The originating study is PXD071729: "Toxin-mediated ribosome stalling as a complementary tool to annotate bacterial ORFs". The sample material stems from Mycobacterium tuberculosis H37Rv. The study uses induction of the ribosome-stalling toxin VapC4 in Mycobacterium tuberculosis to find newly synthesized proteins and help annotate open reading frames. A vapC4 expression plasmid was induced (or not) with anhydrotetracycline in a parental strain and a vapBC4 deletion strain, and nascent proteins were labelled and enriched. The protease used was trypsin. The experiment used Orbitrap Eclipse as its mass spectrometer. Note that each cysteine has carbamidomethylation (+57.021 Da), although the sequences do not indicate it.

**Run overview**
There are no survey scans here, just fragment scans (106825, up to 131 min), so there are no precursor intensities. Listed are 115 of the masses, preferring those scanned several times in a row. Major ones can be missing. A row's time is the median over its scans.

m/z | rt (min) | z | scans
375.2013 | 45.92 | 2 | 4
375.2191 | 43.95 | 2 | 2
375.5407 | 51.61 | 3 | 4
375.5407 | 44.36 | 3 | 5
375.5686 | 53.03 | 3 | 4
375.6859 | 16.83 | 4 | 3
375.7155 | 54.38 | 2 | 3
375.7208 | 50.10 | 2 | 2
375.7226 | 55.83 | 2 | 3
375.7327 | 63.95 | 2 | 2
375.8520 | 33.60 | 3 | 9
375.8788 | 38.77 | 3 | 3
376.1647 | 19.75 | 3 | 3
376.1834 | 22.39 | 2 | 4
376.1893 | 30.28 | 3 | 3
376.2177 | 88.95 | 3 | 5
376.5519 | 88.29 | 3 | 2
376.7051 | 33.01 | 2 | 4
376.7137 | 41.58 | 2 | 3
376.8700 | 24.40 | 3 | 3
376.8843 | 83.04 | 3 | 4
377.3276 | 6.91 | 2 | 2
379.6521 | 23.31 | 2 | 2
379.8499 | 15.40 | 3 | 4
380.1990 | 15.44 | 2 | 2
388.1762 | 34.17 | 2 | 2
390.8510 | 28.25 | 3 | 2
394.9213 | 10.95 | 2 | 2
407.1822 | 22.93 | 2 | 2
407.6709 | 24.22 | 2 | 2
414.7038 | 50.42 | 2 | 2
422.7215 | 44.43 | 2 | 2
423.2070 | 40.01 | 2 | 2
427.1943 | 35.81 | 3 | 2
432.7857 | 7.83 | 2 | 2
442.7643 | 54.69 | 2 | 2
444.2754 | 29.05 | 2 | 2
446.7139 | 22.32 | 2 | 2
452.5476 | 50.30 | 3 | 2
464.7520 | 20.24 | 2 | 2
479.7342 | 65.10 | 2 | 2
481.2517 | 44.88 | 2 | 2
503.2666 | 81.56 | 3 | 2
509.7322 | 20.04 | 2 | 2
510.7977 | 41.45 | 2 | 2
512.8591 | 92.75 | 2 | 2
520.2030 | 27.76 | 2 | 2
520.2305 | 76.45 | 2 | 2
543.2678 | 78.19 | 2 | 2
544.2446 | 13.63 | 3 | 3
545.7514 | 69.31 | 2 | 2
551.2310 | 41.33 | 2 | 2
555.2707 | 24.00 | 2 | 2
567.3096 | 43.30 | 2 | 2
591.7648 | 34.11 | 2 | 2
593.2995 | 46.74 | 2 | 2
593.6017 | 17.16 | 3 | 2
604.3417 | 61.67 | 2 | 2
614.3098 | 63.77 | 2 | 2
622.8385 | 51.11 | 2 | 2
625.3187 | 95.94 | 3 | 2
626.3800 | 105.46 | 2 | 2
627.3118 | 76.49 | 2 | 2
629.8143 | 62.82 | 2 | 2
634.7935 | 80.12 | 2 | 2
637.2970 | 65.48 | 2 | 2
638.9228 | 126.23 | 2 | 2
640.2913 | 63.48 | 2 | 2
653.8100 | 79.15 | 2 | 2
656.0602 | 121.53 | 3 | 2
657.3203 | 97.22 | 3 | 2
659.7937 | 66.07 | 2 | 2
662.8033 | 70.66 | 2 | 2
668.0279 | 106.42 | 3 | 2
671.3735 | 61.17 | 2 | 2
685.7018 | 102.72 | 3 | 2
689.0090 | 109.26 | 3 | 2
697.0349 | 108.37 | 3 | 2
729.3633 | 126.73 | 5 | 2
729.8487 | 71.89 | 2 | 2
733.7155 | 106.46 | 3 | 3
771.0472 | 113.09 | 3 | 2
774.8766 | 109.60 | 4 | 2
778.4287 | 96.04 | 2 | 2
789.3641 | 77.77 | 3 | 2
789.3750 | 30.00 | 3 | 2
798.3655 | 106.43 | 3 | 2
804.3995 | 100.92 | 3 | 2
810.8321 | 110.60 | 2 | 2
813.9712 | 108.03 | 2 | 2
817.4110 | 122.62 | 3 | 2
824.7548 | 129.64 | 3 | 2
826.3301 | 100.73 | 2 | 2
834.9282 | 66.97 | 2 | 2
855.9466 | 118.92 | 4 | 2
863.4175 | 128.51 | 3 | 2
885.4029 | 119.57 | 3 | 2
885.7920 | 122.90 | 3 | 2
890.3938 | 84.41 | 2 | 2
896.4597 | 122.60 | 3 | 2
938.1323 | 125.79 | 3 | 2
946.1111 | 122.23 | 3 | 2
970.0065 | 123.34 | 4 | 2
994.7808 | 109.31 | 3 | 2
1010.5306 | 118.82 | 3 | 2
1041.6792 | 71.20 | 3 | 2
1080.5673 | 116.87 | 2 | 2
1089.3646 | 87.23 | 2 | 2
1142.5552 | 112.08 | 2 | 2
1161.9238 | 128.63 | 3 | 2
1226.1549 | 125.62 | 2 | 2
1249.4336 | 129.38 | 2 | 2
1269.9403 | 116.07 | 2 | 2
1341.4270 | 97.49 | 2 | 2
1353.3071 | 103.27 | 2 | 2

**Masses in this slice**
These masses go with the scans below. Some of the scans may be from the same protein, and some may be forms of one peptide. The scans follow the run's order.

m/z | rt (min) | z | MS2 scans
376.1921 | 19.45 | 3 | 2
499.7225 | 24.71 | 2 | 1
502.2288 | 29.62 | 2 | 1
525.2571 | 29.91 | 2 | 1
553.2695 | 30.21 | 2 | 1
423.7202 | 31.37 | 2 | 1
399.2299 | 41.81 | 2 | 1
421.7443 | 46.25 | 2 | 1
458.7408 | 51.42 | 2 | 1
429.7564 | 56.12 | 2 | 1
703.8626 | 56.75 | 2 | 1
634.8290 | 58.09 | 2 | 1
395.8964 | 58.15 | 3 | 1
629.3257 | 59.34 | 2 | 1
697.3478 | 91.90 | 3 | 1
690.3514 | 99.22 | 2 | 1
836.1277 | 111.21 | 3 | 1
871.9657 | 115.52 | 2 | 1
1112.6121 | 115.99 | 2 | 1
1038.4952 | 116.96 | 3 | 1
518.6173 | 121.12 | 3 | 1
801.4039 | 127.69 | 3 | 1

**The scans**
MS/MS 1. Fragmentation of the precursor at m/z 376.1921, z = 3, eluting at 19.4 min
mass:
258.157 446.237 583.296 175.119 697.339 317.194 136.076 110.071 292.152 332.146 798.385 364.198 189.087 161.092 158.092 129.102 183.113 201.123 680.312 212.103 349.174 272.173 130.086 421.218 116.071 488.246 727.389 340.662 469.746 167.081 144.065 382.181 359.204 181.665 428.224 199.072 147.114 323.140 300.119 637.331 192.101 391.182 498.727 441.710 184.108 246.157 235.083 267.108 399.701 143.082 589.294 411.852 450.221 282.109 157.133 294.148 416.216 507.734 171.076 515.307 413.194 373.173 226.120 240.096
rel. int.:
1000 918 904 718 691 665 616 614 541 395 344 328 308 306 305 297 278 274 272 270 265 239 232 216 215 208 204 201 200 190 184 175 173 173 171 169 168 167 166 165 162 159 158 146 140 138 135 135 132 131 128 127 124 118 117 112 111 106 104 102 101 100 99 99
Top candidate: TSPNPDSRPR, 99%
From: DNA translocase FtsK (ftsK, P9WNA3)
Fragment matches: 175.119 = y(1) | 272.173 = y(2) | 515.307 = y(4) | 258.157 = y(4)²⁺ | 727.389 = y(6) | 364.198 = y(6)²⁺ | 421.218 = y(7)²⁺ | 469.746 = y(8)²⁺ | 189.087 = b(2) | 158.092 = y(1)-NH3 | 171.076 = b(2)-H2O | 161.092 = a(2) | 282.109 = int. PDS-H2O | 300.119 = int. PDS

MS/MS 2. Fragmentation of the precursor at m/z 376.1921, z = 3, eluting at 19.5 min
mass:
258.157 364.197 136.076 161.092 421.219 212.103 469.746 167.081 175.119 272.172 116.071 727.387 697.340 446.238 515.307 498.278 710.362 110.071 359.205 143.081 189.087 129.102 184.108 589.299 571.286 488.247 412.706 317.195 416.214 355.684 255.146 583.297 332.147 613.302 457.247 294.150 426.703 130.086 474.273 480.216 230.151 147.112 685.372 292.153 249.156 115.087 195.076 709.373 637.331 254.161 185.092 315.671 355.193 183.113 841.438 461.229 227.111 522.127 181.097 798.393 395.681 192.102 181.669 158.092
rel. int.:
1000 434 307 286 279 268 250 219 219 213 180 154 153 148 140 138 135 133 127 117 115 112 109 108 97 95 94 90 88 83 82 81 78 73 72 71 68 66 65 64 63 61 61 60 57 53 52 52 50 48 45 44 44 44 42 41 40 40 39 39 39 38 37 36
Same precursor as scan 1 and at about the same time. The peaks in common include that scan's y(1), y(2), y(4), y(4)²⁺, y(6), y(6)²⁺, y(7)²⁺ and y(8)²⁺.
Top candidate: TSPNPDSRPR, 99%
From: DNA translocase FtsK (ftsK, P9WNA3)
Fragment matches: 175.119 = y(1) | 272.172 = y(2) | 515.307 = y(4) | 258.157 = y(4)²⁺ | 315.671 = y(5)²⁺ | 727.387 = y(6) | 364.197 = y(6)²⁺ | 421.219 = y(7)²⁺ | 469.746 = y(8)²⁺ | 189.087 = b(2) | 158.092 = y(1)-NH3 | 254.161 = y(2)-H2O | 255.146 = y(2)-NH3 | 498.278 = y(4)-NH3 | 613.302 = y(5)-NH3 | 709.373 = y(6)-H2O | 710.362 = y(6)-NH3 | 355.193 = y(6)-H2O²⁺ | 355.684 = y(6)-NH3²⁺ | 412.706 = y(7)-NH3²⁺ | 461.229 = y(8)-NH3²⁺ | 161.092 = a(2) | 167.081 = int. SP-H2O | 184.108 = int. PN-CO | 185.092 = int. SP | 212.103 = int. PN

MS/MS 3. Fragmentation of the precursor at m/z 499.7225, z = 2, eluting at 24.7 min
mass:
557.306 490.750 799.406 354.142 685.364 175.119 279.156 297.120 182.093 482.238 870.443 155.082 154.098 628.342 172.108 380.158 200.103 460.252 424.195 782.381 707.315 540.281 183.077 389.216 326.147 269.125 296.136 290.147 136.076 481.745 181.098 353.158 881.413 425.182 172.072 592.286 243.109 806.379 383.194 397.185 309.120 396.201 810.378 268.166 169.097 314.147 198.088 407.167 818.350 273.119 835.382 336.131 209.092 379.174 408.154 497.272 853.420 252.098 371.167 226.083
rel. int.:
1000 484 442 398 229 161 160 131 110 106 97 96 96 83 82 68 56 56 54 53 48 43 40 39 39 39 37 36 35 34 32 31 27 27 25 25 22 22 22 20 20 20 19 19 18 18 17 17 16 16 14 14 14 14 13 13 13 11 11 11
Top candidate: YQDMQASR, 90%
From: DNA translocase FtsK (ftsK, P9WNA3)
Fragment matches: 175.119 = y(1) | 592.286 = y(5) | 707.315 = y(6) | 835.382 = y(7) | 818.350 = y(7)-NH3 | 136.076 = immonium Y
Probable co-eluting peptide: QANGAPAVDR, charge 2, m/z 499.76; its peaks: 200.103 = b(2) | 290.147 = y(2) | 314.147 = b(3) | 371.167 = b(4) | 389.216 = y(3) | 460.252 = y(4) | 557.306 = y(5) | 628.342 = y(6) | 685.364 = y(7) | 799.406 = y(8) | 870.443 = y(9)

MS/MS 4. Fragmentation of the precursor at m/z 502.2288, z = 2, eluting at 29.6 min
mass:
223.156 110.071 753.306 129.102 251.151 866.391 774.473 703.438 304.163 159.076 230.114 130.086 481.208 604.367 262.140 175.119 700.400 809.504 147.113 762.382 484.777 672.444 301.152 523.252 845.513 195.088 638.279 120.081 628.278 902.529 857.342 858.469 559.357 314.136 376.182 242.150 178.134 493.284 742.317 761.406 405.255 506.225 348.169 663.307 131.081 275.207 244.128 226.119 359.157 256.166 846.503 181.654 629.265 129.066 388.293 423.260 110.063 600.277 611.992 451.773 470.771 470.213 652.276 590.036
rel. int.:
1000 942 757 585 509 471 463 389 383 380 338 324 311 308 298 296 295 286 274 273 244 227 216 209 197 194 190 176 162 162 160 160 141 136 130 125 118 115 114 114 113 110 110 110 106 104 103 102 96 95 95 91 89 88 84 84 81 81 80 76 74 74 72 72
Top candidate: HIDDFNDK, 99%
From: DNA translocase FtsK (ftsK, P9WNA3)
Fragment matches: 147.113 = y(1) | 262.140 = y(2) | 376.182 = y(3) | 523.252 = y(4) | 638.279 = y(5) | 753.306 = y(6) | 866.391 = y(7) | 251.151 = b(2) | 481.208 = b(4) | 628.278 = b(5) | 742.317 = b(6) | 857.342 = b(7) | 129.102 = y(1)-H2O | 130.086 = y(1)-NH3 | 244.128 = y(2)-H2O | 359.157 = y(3)-NH3 | 506.225 = y(4)-NH3 | 348.169 = b(3)-H2O | 223.156 = a(2) | 600.277 = a(5) | 110.071 = immonium H | 120.081 = immonium F
Probable co-eluting peptide: TGAAVTDIKK, charge 2, m/z 502.30; its peaks: 159.076 = b(2) | 230.114 = b(3) | 275.207 = y(2) | 301.152 = b(4) | 388.293 = y(3) | 604.367 = y(5) | 703.438 = y(6) | 774.473 = y(7) | 845.513 = y(8) | 902.529 = y(9)

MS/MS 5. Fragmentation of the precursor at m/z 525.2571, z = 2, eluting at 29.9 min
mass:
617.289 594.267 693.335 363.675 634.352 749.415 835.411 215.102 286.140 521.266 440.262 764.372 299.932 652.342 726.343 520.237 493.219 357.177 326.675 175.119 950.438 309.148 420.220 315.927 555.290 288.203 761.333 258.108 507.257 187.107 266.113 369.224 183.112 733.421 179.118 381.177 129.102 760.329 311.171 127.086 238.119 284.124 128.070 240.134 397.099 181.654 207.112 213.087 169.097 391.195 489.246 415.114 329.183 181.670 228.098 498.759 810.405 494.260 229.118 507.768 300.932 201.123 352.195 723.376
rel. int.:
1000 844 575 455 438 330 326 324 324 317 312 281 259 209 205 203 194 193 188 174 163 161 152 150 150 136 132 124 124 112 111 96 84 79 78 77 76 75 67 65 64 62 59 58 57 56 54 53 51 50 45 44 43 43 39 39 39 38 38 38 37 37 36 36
Top candidate: VDAAVTGCTR, 99%
From: DNA translocase FtsK (ftsK, P9WNA3)
Fragment matches: 175.119 = y(1) | 493.219 = y(4) | 594.267 = y(5) | 693.335 = y(6) | 764.372 = y(7) | 835.411 = y(8) | 950.438 = y(9) | 215.102 = b(2) | 286.140 = b(3) | 357.177 = b(4) | 187.107 = a(2) | 329.183 = a(4) | 258.108 = int. DAA
Probable co-eluting peptide: SSANTNTSSAPDAPPR, charge 3, m/z 524.91; its peaks: 369.224 = y(3) | 440.262 = y(4) | 555.290 = y(5) | 652.342 = y(6) | 723.376 = y(7)

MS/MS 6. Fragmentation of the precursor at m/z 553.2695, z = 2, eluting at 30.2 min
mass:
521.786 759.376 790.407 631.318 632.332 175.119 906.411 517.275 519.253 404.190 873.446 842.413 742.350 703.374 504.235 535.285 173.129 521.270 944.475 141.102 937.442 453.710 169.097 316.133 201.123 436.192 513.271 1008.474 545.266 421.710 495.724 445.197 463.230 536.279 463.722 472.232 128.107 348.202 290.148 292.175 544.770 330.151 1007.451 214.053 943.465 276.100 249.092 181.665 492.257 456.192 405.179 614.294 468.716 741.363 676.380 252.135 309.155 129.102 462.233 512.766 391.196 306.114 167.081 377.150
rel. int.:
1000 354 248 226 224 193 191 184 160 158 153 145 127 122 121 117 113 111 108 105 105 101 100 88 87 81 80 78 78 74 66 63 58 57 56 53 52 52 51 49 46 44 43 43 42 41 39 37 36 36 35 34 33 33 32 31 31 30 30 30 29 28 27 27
Top candidate: PAM[+15.9949]SALGASER, 99%
From: Putative envelope-preserving system protein Rv2743c (Rv2743c, I6YA50)
Fragment matches: 175.119 = y(1) | 391.196 = y(3) | 462.233 = y(4) | 519.253 = y(5) | 632.332 = y(6) | 703.374 = y(7) | 790.407 = y(8) | 937.442 = y(9) | 1008.474 = y(10) | 169.097 = b(2) | 316.133 = b(3) | 873.446 = y(9)-CH4SO | 944.475 = y(10)-CH4SO | 252.135 = b(3)-CH4SO | 456.192 = b(5)-H2O | 141.102 = a(2) | 521.270 = prec-CH4SO²⁺ | 306.114 = int. AM[+15.9949]S | 377.150 = int. AM[+15.9949]SA

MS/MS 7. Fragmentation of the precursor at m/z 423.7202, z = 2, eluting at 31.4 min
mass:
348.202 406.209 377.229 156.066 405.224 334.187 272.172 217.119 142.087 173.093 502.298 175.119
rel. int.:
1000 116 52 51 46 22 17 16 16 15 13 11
Top candidate: DTQVLDR, 90%
From: DNA translocase FtsK (ftsK, P9WNA3)
Fragment matches: 175.119 = y(1) | 502.298 = y(4)

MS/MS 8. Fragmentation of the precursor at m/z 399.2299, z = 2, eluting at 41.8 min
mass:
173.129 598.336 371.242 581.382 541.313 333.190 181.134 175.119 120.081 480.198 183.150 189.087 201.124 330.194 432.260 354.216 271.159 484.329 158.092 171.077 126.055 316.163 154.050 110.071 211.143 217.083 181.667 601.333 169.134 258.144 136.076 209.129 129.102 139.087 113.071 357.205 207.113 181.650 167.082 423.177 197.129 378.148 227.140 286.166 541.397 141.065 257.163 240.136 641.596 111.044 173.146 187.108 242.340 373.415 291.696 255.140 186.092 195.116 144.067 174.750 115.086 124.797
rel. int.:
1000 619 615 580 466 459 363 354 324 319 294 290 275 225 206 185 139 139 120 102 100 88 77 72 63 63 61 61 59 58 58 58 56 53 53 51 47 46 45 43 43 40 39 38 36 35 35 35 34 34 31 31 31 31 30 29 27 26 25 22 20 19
Top candidate: SEPLPVR, 90%
From: Putative envelope-preserving system protein Rv2743c (Rv2743c, I6YA50)
Fragment matches: 175.119 = y(1) | 371.242 = y(3) | 484.329 = y(4) | 581.382 = y(5) | 217.083 = b(2) | 158.092 = y(1)-NH3 | 257.163 = y(2)-NH3 | 354.216 = y(3)-NH3 | 189.087 = a(2)

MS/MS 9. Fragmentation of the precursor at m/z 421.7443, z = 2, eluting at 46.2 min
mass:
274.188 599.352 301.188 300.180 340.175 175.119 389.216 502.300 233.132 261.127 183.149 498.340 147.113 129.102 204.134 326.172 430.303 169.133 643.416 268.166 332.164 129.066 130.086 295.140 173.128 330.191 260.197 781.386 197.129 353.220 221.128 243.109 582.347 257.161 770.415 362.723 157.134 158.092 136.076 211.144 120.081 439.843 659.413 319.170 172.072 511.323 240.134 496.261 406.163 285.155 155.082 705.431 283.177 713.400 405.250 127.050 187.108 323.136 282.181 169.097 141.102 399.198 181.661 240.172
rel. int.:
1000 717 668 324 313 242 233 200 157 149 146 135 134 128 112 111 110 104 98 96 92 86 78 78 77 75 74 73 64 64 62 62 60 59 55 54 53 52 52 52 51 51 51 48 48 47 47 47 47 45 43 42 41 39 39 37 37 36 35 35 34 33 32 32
Top candidate: M[+15.9949]LAPIPGK, 99%
From: DNA translocase FtsK (ftsK, P9WNA3)
Fragment matches: 147.113 = y(1) | 204.134 = y(2) | 301.188 = y(3) | 511.323 = y(5) | 261.127 = b(2) | 332.164 = b(3) | 129.102 = y(1)-H2O | 130.086 = y(1)-NH3 | 187.108 = y(2)-NH3 | 283.177 = y(3)-H2O | 197.129 = b(2)-CH4SO | 268.166 = b(3)-CH4SO | 233.132 = a(2)
Probable co-eluting peptide: AGNPLDVR, charge 2, m/z 421.23; its peaks: 129.066 = b(2) | 175.119 = y(1) | 243.109 = b(3) | 274.188 = y(2) | 389.216 = y(3) | 502.300 = y(4) | 599.352 = y(5) | 770.415 = y(7)

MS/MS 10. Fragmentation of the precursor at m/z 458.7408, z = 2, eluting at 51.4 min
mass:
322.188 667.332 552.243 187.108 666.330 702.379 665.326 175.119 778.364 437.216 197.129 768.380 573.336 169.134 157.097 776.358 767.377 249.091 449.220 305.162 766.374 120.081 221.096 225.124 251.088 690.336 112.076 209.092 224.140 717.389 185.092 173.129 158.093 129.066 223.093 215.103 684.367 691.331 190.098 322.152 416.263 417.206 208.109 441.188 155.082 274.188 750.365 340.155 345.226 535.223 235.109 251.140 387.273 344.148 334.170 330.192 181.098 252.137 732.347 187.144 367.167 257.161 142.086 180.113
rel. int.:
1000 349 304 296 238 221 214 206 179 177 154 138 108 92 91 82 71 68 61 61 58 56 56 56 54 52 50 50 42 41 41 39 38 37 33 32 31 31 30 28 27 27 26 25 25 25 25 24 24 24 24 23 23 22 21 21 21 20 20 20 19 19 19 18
Top candidate: DVEDAIVR, 99%
From: DNA translocase FtsK (ftsK, P9WNA3)
Fragment matches: 175.119 = y(1) | 274.188 = y(2) | 387.273 = y(3) | 573.336 = y(5) | 702.379 = y(6) | 215.103 = b(2) | 344.148 = b(3) | 158.093 = y(1)-NH3 | 257.161 = y(2)-NH3 | 684.367 = y(6)-H2O | 187.108 = a(2)

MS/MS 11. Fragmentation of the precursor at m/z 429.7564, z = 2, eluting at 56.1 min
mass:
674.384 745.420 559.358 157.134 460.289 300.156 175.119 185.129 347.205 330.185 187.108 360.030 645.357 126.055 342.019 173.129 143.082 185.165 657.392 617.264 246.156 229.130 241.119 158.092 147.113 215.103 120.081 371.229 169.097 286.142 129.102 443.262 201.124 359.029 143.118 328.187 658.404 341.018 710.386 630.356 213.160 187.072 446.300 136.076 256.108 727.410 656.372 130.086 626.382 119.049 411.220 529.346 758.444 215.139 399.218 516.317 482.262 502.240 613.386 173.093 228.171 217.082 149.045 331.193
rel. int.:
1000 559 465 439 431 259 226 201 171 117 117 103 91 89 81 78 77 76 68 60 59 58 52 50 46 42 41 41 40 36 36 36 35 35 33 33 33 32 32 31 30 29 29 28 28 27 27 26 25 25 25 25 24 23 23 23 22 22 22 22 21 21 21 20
Top candidate: LADVLTAR, 99%
From: DNA translocase FtsK (ftsK, P9WNA3)
Fragment matches: 175.119 = y(1) | 246.156 = y(2) | 347.205 = y(3) | 460.289 = y(4) | 559.358 = y(5) | 674.384 = y(6) | 745.420 = y(7) | 185.129 = b(2) | 300.156 = b(3) | 158.092 = y(1)-NH3 | 229.130 = y(2)-NH3 | 443.262 = y(4)-NH3 | 656.372 = y(6)-H2O | 727.410 = y(7)-H2O | 157.134 = a(2) | 173.093 = int. TA | 185.165 = int. VL-CO | 187.072 = int. AD | 187.108 = int. DV-CO | 213.160 = int. VL | 215.103 = int. DV | 215.139 = int. LT | 286.142 = int. ADV | 328.187 = int. DVL

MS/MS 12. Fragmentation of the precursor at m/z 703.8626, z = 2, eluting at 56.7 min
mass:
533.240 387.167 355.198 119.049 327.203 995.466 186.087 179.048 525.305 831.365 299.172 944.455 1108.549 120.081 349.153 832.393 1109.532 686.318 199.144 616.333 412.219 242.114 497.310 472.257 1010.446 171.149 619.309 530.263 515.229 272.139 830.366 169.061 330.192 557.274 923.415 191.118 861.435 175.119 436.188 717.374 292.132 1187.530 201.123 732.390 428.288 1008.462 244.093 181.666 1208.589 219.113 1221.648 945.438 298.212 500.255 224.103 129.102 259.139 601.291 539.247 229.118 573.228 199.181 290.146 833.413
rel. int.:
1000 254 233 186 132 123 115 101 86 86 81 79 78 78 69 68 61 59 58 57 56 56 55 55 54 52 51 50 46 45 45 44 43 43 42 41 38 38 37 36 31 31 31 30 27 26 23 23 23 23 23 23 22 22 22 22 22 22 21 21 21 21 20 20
Top candidate: GQIIYDTPATEAK, 90%
From: Mce-family protein Mce4D (mce4D, I6XHD6)
Fragment matches: 616.333 = y(6) | 717.374 = y(7) | 832.393 = y(8) | 995.466 = y(9) | 1108.549 = y(10) | 1221.648 = y(11) | 186.087 = b(2) | 299.172 = b(3) | 129.102 = y(1)-H2O | 201.123 = y(2)-NH3 | 169.061 = b(2)-NH3

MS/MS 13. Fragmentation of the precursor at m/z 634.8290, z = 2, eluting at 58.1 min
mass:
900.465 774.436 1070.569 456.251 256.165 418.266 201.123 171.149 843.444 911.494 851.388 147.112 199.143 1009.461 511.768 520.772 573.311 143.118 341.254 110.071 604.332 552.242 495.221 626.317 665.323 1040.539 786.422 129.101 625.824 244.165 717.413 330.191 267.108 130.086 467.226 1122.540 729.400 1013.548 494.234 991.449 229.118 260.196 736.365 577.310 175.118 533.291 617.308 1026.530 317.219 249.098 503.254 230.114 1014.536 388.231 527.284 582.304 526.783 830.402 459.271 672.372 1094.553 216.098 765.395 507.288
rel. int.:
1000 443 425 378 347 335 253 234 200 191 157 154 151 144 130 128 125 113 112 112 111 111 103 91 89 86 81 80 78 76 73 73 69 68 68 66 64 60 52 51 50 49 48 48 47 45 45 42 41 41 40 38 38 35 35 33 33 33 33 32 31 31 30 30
Top candidate: DIEHGIADTGIK, 99%
From: Phosphotriesterase homology protein (php, P9WHN9)
Fragment matches: 147.112 = y(1) | 260.196 = y(2) | 317.219 = y(3) | 418.266 = y(4) | 533.291 = y(5) | 604.332 = y(6) | 717.413 = y(7) | 774.436 = y(8) | 911.494 = y(9) | 456.251 = y(9)²⁺ | 1040.539 = y(10) | 520.772 = y(10)²⁺ | 577.310 = y(11)²⁺ | 229.118 = b(2) | 495.221 = b(4) | 552.242 = b(5) | 665.323 = b(6) | 736.365 = b(7) | 851.388 = b(8) | 1009.461 = b(10) | 1122.540 = b(11) | 129.101 = y(1)-H2O | 130.086 = y(1)-NH3 | 511.768 = y(10)-H2O²⁺ | 991.449 = b(10)-H2O | 201.123 = a(2) | 467.226 = a(4) | 1094.553 = a(11) | 625.824 = prec-H2O²⁺ | 626.317 = prec-NH3²⁺ | 249.098 = int. EH-H2O | 267.108 = int. EH | 110.071 = immonium H
Probable co-eluting peptide: VVGIGGGGVNAVNR, charge 2, m/z 634.86; its peaks: 175.118 = y(1) | 199.143 = b(2) | 256.165 = b(3) | 388.231 = y(3) | 459.271 = y(4) | 573.311 = y(5) | 729.400 = y(7) | 786.422 = y(8) | 843.444 = y(9) | 900.465 = y(10) | 1013.548 = y(11) | 1070.569 = y(12)

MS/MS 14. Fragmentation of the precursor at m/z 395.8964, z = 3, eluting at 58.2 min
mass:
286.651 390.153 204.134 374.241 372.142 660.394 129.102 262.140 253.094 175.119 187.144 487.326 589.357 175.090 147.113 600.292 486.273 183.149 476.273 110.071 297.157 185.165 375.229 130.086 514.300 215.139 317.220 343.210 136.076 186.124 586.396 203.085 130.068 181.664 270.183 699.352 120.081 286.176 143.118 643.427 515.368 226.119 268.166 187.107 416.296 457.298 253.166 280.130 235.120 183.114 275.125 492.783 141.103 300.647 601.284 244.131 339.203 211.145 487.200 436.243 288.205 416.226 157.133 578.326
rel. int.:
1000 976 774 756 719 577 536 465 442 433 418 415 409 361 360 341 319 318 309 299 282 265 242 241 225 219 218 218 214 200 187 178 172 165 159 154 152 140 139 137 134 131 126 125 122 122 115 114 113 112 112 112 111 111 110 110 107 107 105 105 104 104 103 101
Top candidate: DHHPLVIGLGK, 99%
From: DNA translocase FtsK (ftsK, P9WNA3)
Fragment matches: 147.113 = y(1) | 204.134 = y(2) | 317.220 = y(3) | 374.241 = y(4) | 487.326 = y(5) | 586.396 = y(6) | 253.094 = b(2) | 390.153 = b(3) | 487.200 = b(4) | 600.292 = b(5) | 300.647 = b(5)²⁺ | 699.352 = b(6) | 129.102 = y(1)-H2O | 130.086 = y(1)-NH3 | 186.124 = y(2)-H2O | 187.107 = y(2)-NH3 | 372.142 = b(3)-H2O | 270.183 = int. VIG | 110.071 = immonium H

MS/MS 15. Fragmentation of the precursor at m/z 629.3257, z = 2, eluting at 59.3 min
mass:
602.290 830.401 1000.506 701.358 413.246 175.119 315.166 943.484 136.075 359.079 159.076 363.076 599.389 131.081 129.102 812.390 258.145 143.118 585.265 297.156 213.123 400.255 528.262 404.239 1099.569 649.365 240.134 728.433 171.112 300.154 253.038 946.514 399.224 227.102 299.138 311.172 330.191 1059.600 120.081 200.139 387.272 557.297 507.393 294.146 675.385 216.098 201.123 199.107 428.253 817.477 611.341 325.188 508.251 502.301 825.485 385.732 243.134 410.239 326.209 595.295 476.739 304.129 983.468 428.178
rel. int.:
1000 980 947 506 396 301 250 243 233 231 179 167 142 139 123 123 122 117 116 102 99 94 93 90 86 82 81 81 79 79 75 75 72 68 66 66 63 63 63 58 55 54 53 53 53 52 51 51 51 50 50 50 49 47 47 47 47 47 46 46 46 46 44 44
Top candidate: SAVGIEVPNTDR, 99%
From: DNA translocase FtsK (ftsK, P9WNA3)
Fragment matches: 175.119 = y(1) | 602.290 = y(5) | 701.358 = y(6) | 830.401 = y(7) | 943.484 = y(8) | 1000.506 = y(9) | 1099.569 = y(10) | 159.076 = b(2) | 258.145 = b(3) | 315.166 = b(4) | 428.253 = b(5) | 557.297 = b(6) | 585.265 = y(5)-NH3 | 812.390 = y(7)-H2O | 240.134 = b(3)-H2O | 297.156 = b(4)-H2O | 410.239 = b(5)-H2O | 131.081 = a(2) | 400.255 = a(5) | 143.118 = int. AV-CO | 171.112 = int. AV | 216.098 = int. NT | 243.134 = int. IE | 300.154 = int. GIE | 311.172 = int. VPN | 399.224 = int. VGIE | 428.178 = int. PNTD

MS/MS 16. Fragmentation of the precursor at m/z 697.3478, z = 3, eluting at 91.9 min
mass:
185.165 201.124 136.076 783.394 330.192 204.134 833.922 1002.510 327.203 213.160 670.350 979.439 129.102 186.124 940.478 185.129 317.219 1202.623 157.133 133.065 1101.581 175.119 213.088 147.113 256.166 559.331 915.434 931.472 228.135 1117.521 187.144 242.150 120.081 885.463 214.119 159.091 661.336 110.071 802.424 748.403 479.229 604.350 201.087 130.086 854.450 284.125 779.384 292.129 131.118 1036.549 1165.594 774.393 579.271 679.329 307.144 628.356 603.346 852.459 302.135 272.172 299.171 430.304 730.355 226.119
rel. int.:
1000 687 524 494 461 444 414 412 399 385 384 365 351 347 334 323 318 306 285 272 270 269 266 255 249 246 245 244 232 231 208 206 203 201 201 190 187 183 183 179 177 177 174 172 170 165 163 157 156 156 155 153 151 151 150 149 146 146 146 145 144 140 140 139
Top candidate: LQGAYVSDEEIHAVVTACK, 90%
From: DNA translocase FtsK (ftsK, P9WNA3)
Fragment matches: 147.113 = y(1) | 307.144 = y(2) | 479.229 = y(4) | 748.403 = y(7) | 885.463 = y(8) | 779.384 = y(14)²⁺ | 242.150 = b(2) | 299.171 = b(3) | 129.102 = y(1)-H2O | 130.086 = y(1)-NH3 | 110.071 = immonium H | 136.076 = immonium Y
Probable co-eluting peptide: VLNVTPEHTVAEQDELLGK, charge 3, m/z 698.04; its peaks: 204.134 = y(2) | 213.160 = b(2) | 317.219 = y(3) | 327.203 = b(3) | 430.304 = y(4) | 931.472 = y(8) | 1002.510 = y(9) | 1101.581 = y(10) | 1202.623 = y(11)

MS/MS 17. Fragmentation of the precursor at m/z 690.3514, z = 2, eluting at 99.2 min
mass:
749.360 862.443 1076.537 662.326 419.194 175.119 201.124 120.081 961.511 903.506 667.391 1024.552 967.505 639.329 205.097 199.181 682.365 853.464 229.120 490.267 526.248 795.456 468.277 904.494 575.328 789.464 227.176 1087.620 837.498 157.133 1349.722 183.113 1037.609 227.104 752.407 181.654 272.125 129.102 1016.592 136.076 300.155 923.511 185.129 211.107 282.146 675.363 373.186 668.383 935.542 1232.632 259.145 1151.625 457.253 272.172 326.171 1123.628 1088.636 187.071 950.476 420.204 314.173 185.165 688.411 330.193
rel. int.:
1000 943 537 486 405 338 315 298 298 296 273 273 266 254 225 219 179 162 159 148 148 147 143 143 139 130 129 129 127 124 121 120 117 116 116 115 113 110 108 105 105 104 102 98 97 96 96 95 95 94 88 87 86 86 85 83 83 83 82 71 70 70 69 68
Top candidate: FGVDVISPFQDR, 99%
From: Phosphotriesterase homology protein (php, P9WHN9)
Fragment matches: 175.119 = y(1) | 662.326 = y(5) | 749.360 = y(6) | 862.443 = y(7) | 961.511 = y(8) | 1076.537 = y(9) | 1232.632 = y(11) | 205.097 = b(2) | 419.194 = b(4) | 272.125 = int. GVD | 314.173 = int. VDV | 373.186 = int. PFQ | 120.081 = immonium F
Probable co-eluting peptide: EVALNTIIFM[+15.9949]GR, charge 2, m/z 690.37; its peaks: 229.120 = b(2) | 300.155 = b(3) | 526.248 = y(4) | 639.329 = y(5) | 853.464 = y(7) | 967.505 = y(8) | 1151.625 = y(10)

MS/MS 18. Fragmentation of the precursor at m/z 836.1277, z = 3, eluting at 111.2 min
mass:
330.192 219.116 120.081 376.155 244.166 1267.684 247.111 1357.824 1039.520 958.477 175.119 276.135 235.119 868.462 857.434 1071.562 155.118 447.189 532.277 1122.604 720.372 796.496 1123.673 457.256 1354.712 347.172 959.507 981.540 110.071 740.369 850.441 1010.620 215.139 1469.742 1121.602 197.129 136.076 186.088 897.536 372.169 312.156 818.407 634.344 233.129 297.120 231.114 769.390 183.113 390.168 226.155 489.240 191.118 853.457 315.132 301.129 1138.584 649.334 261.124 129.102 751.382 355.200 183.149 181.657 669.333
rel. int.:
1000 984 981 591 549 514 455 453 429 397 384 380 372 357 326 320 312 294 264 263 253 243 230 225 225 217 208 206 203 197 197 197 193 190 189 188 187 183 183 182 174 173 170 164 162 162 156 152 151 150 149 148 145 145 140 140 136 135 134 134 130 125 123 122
Top candidate: M[+15.9949]VELTPYEGIPHLITPIITQPK, 90%
From: DNA translocase FtsK (ftsK, P9WNA3)
Fragment matches: 244.166 = y(2) | 796.496 = y(7) | 897.536 = y(8) | 1010.620 = y(9) | 1357.824 = y(12) | 247.111 = b(2) | 376.155 = b(3) | 489.240 = b(4) | 129.102 = y(1)-H2O | 226.155 = y(2)-H2O | 355.200 = y(3)-NH3 | 183.113 = b(2)-CH4SO | 312.156 = b(3)-CH4SO | 669.333 = b(6)-H2O | 219.116 = a(2) | 390.168 = int. PYE | 447.189 = int. PYEG | 110.071 = immonium H | 136.076 = immonium Y
Probable co-eluting peptide: GAFAFEGQMVDSPVLTHAETMLR, charge 3, m/z 836.41; its peaks: 175.119 = y(1) | 276.135 = b(3) | 347.172 = b(4) | 649.334 = y(5) | 720.372 = y(6) | 857.434 = y(7) | 958.477 = y(8) | 1071.562 = y(9) | 1267.684 = y(11) | 1354.712 = y(12) | 1469.742 = y(13)

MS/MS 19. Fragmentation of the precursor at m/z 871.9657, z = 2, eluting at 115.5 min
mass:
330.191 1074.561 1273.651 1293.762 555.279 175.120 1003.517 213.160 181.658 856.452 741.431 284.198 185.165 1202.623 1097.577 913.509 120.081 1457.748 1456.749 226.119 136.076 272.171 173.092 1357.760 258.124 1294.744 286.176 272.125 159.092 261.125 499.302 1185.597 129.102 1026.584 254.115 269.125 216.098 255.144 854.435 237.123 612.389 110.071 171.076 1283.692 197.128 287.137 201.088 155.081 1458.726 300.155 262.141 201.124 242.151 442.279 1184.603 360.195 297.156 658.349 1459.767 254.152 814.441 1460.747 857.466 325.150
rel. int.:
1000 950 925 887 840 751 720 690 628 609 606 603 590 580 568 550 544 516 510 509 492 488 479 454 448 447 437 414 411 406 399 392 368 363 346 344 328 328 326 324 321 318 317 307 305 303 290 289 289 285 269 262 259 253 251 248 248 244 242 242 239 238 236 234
Top candidate: LVAWAQAFDELGGLPR, 99%
From: Putative envelope-preserving system protein Rv2743c (Rv2743c, I6YA50)
Fragment matches: 175.120 = y(1) | 272.171 = y(2) | 442.279 = y(4) | 499.302 = y(5) | 612.389 = y(6) | 741.431 = y(7) | 856.452 = y(8) | 1003.517 = y(9) | 1074.561 = y(10) | 1202.623 = y(11) | 1273.651 = y(12) | 213.160 = b(2) | 284.198 = b(3) | 255.144 = y(2)-NH3 | 1184.603 = y(11)-H2O | 1185.597 = y(11)-NH3 | 185.165 = a(2) | 300.155 = int. ELG | 120.081 = immonium F | 159.092 = immonium W

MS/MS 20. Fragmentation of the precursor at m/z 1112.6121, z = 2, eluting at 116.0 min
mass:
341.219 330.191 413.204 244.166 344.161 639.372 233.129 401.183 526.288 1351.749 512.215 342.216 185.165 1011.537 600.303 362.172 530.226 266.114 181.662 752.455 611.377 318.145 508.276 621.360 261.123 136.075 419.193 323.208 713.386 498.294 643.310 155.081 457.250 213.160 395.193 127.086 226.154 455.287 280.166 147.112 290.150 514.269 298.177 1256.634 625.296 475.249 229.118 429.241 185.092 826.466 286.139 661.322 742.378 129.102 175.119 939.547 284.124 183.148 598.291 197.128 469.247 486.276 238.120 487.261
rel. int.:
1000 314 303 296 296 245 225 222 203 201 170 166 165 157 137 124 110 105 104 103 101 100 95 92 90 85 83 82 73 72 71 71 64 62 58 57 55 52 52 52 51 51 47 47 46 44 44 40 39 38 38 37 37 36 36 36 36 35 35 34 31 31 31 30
Top candidate: IVEGPYTLPSLDLLISGDPPK, 90%
From: DNA translocase FtsK (ftsK, P9WNA3)
Fragment matches: 147.112 = y(1) | 244.166 = y(2) | 341.219 = y(3) | 600.303 = y(6) | 713.386 = y(7) | 826.466 = y(8) | 939.547 = y(9) | 1351.749 = y(13) | 213.160 = b(2) | 129.102 = y(1)-H2O | 226.154 = y(2)-H2O | 323.208 = y(3)-H2O | 742.378 = b(7)-H2O | 185.165 = a(2) | 266.114 = int. EGP-H2O | 280.166 = int. LPS-H2O | 284.124 = int. EGP | 286.139 = int. VEG | 298.177 = int. LPS | 318.145 = int. GPY | 344.161 = int. PYT-H2O | 362.172 = int. PYT | 413.204 = int. PSLD | 419.193 = int. GPYT | 455.287 = int. LDLL | 526.288 = int. PSLDL | 639.372 = int. PSLDLL | 136.075 = immonium Y

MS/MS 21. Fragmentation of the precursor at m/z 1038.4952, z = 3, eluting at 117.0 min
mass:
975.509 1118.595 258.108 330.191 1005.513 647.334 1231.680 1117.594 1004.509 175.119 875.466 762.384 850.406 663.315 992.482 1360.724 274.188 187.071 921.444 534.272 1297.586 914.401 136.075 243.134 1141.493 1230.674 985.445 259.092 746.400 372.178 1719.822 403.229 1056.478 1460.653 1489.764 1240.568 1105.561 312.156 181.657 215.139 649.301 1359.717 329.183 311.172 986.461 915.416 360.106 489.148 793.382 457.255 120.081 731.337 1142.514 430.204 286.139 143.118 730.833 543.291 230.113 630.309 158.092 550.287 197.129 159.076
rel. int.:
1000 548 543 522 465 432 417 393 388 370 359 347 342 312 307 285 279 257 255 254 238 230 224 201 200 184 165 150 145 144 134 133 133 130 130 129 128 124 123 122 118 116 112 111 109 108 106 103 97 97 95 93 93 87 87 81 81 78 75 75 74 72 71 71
Top candidate: VVIGHCGDSTDVGYLEELIAAGSYLGM[+15.9949]DR, 90%
From: Phosphotriesterase homology protein (php, P9WHN9)
Fragment matches: 175.119 = y(1) | 914.401 = y(8) | 985.445 = y(9) | 1056.478 = y(10) | 1141.493 = b(11) | 1240.568 = b(12) | 1297.586 = b(13) | 649.301 = b(13)²⁺ | 1460.653 = b(14) | 730.833 = b(14)²⁺ | 158.092 = y(1)-NH3 | 430.204 = y(4)-CH4SO | 543.291 = y(5)-CH4SO | 793.382 = y(7)-CH4SO | 850.406 = y(8)-CH4SO | 921.444 = y(9)-CH4SO | 992.482 = y(10)-CH4SO | 1105.561 = y(11)-CH4SO | 136.075 = immonium Y | 731.337 = b(14)²⁺+i

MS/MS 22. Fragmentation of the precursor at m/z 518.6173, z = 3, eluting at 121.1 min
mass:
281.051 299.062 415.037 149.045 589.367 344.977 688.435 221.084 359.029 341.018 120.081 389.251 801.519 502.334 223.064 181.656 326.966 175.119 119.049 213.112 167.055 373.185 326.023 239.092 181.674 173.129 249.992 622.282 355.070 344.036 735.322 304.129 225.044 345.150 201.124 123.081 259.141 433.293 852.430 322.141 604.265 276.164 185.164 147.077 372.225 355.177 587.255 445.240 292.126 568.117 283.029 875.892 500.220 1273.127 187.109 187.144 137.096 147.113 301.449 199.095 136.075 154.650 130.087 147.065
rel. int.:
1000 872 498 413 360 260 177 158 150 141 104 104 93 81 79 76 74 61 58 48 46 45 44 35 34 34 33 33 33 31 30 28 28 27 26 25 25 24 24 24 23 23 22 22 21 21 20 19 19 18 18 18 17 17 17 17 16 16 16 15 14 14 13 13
Top candidate: SSFVNSMLVSLLTR, 99%
From: DNA translocase FtsK (ftsK, P9WNA3)
Fragment matches: 175.119 = y(1) | 276.164 = y(2) | 389.251 = y(3) | 502.334 = y(4) | 589.367 = y(5) | 688.435 = y(6) | 801.519 = y(7) | 322.141 = b(3) | 622.282 = b(6) | 259.141 = y(2)-NH3 | 372.225 = y(3)-NH3 | 304.129 = b(3)-H2O | 147.077 = a(2) | 120.081 = immonium F

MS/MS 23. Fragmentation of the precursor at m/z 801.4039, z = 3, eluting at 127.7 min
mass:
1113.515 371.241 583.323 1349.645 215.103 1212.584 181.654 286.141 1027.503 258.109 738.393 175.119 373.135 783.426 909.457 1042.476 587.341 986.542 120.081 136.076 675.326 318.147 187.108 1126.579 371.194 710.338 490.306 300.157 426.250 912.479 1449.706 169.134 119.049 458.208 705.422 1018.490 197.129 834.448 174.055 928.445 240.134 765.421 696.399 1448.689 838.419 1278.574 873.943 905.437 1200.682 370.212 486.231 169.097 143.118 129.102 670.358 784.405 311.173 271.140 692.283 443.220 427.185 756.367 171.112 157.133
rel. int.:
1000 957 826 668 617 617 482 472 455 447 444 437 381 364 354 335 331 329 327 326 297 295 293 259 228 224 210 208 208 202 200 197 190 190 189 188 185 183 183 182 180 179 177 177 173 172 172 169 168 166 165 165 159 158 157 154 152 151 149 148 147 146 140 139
Top candidate: VDAADLAAAGVVHVANAFGEMFAR, 99%
From: Possible lipid carrier protein or keto acyl-CoA thiolase (Rv0914c, I6XWJ8)
Fragment matches: 175.119 = y(1) | 710.338 = y(6) | 928.445 = y(8) | 1042.476 = y(9) | 1113.515 = y(10) | 1212.584 = y(11) | 1349.645 = y(12) | 675.326 = y(12)²⁺ | 838.419 = y(16)²⁺ | 873.943 = y(17)²⁺ | 909.457 = y(18)²⁺ | 215.103 = b(2) | 286.141 = b(3) | 318.147 = y(5)-H2O²⁺ | 187.108 = a(2) | 258.109 = int. DAA | 271.140 = int. AAAG | 300.157 = int. ADL | 371.194 = int. AADL | 373.135 = int. DAAD | 120.081 = immonium F

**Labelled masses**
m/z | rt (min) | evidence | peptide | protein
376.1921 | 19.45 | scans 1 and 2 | TSPNPDSRPR | ftsK
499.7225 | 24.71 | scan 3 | YQDMQASR | ftsK
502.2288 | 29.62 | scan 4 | HIDDFNDK | ftsK
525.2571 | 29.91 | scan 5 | VDAAVTGCTR | ftsK
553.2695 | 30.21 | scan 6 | PAM[+15.9949]SALGASER | Rv2743c
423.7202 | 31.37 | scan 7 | DTQVLDR | ftsK
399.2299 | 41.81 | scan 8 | SEPLPVR | Rv2743c
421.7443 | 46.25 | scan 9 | M[+15.9949]LAPIPGK | ftsK
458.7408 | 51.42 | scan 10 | DVEDAIVR | ftsK
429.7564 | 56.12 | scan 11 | LADVLTAR | ftsK
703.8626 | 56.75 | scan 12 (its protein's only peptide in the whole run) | GQIIYDTPATEAK | mce4D (rests on one peptide)
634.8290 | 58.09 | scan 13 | DIEHGIADTGIK | php
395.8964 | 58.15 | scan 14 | DHHPLVIGLGK | ftsK
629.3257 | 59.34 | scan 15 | SAVGIEVPNTDR | ftsK
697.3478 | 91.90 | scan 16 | LQGAYVSDEEIHAVVTACK | ftsK
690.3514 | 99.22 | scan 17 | FGVDVISPFQDR | php
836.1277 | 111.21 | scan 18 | M[+15.9949]VELTPYEGIPHLITPIITQPK | ftsK
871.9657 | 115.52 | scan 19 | LVAWAQAFDELGGLPR | Rv2743c
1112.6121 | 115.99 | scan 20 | IVEGPYTLPSLDLLISGDPPK | ftsK
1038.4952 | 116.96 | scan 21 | VVIGHCGDSTDVGYLEELIAAGSYLGM[+15.9949]DR | php
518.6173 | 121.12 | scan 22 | SSFVNSMLVSLLTR | ftsK
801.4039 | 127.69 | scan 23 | VDAADLAAAGVVHVANAFGEMFAR | Possible lipid carrier protein or keto acyl-CoA thiolase (I6XWJ8)

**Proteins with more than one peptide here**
- Scans 1, 2, 3, 4, 5, 7, 9, 10, 11, 14, 15, 16, 18, 20 and 22: 14 peptides of DNA translocase FtsK (ftsK, P9WNA3). These scans cover residues 154-163, 330-357, 379-388, 426-445, 450-457, 462-472, 500-513, 528-549, 566-573, 576-583, 622-629 and 706-724 of its 831 residues.
- Scans 6, 8 and 19: 3 peptides of Putative envelope-preserving system protein Rv2743c (Rv2743c, I6YA50). These scans cover residues 107-113, 130-140 and 254-269 of its 270 residues.
- Scans 13, 17 and 21: 3 peptides of Phosphotriesterase homology protein (php, P9WHN9). These scans cover residues 129-140 and 203-243 of its 326 residues.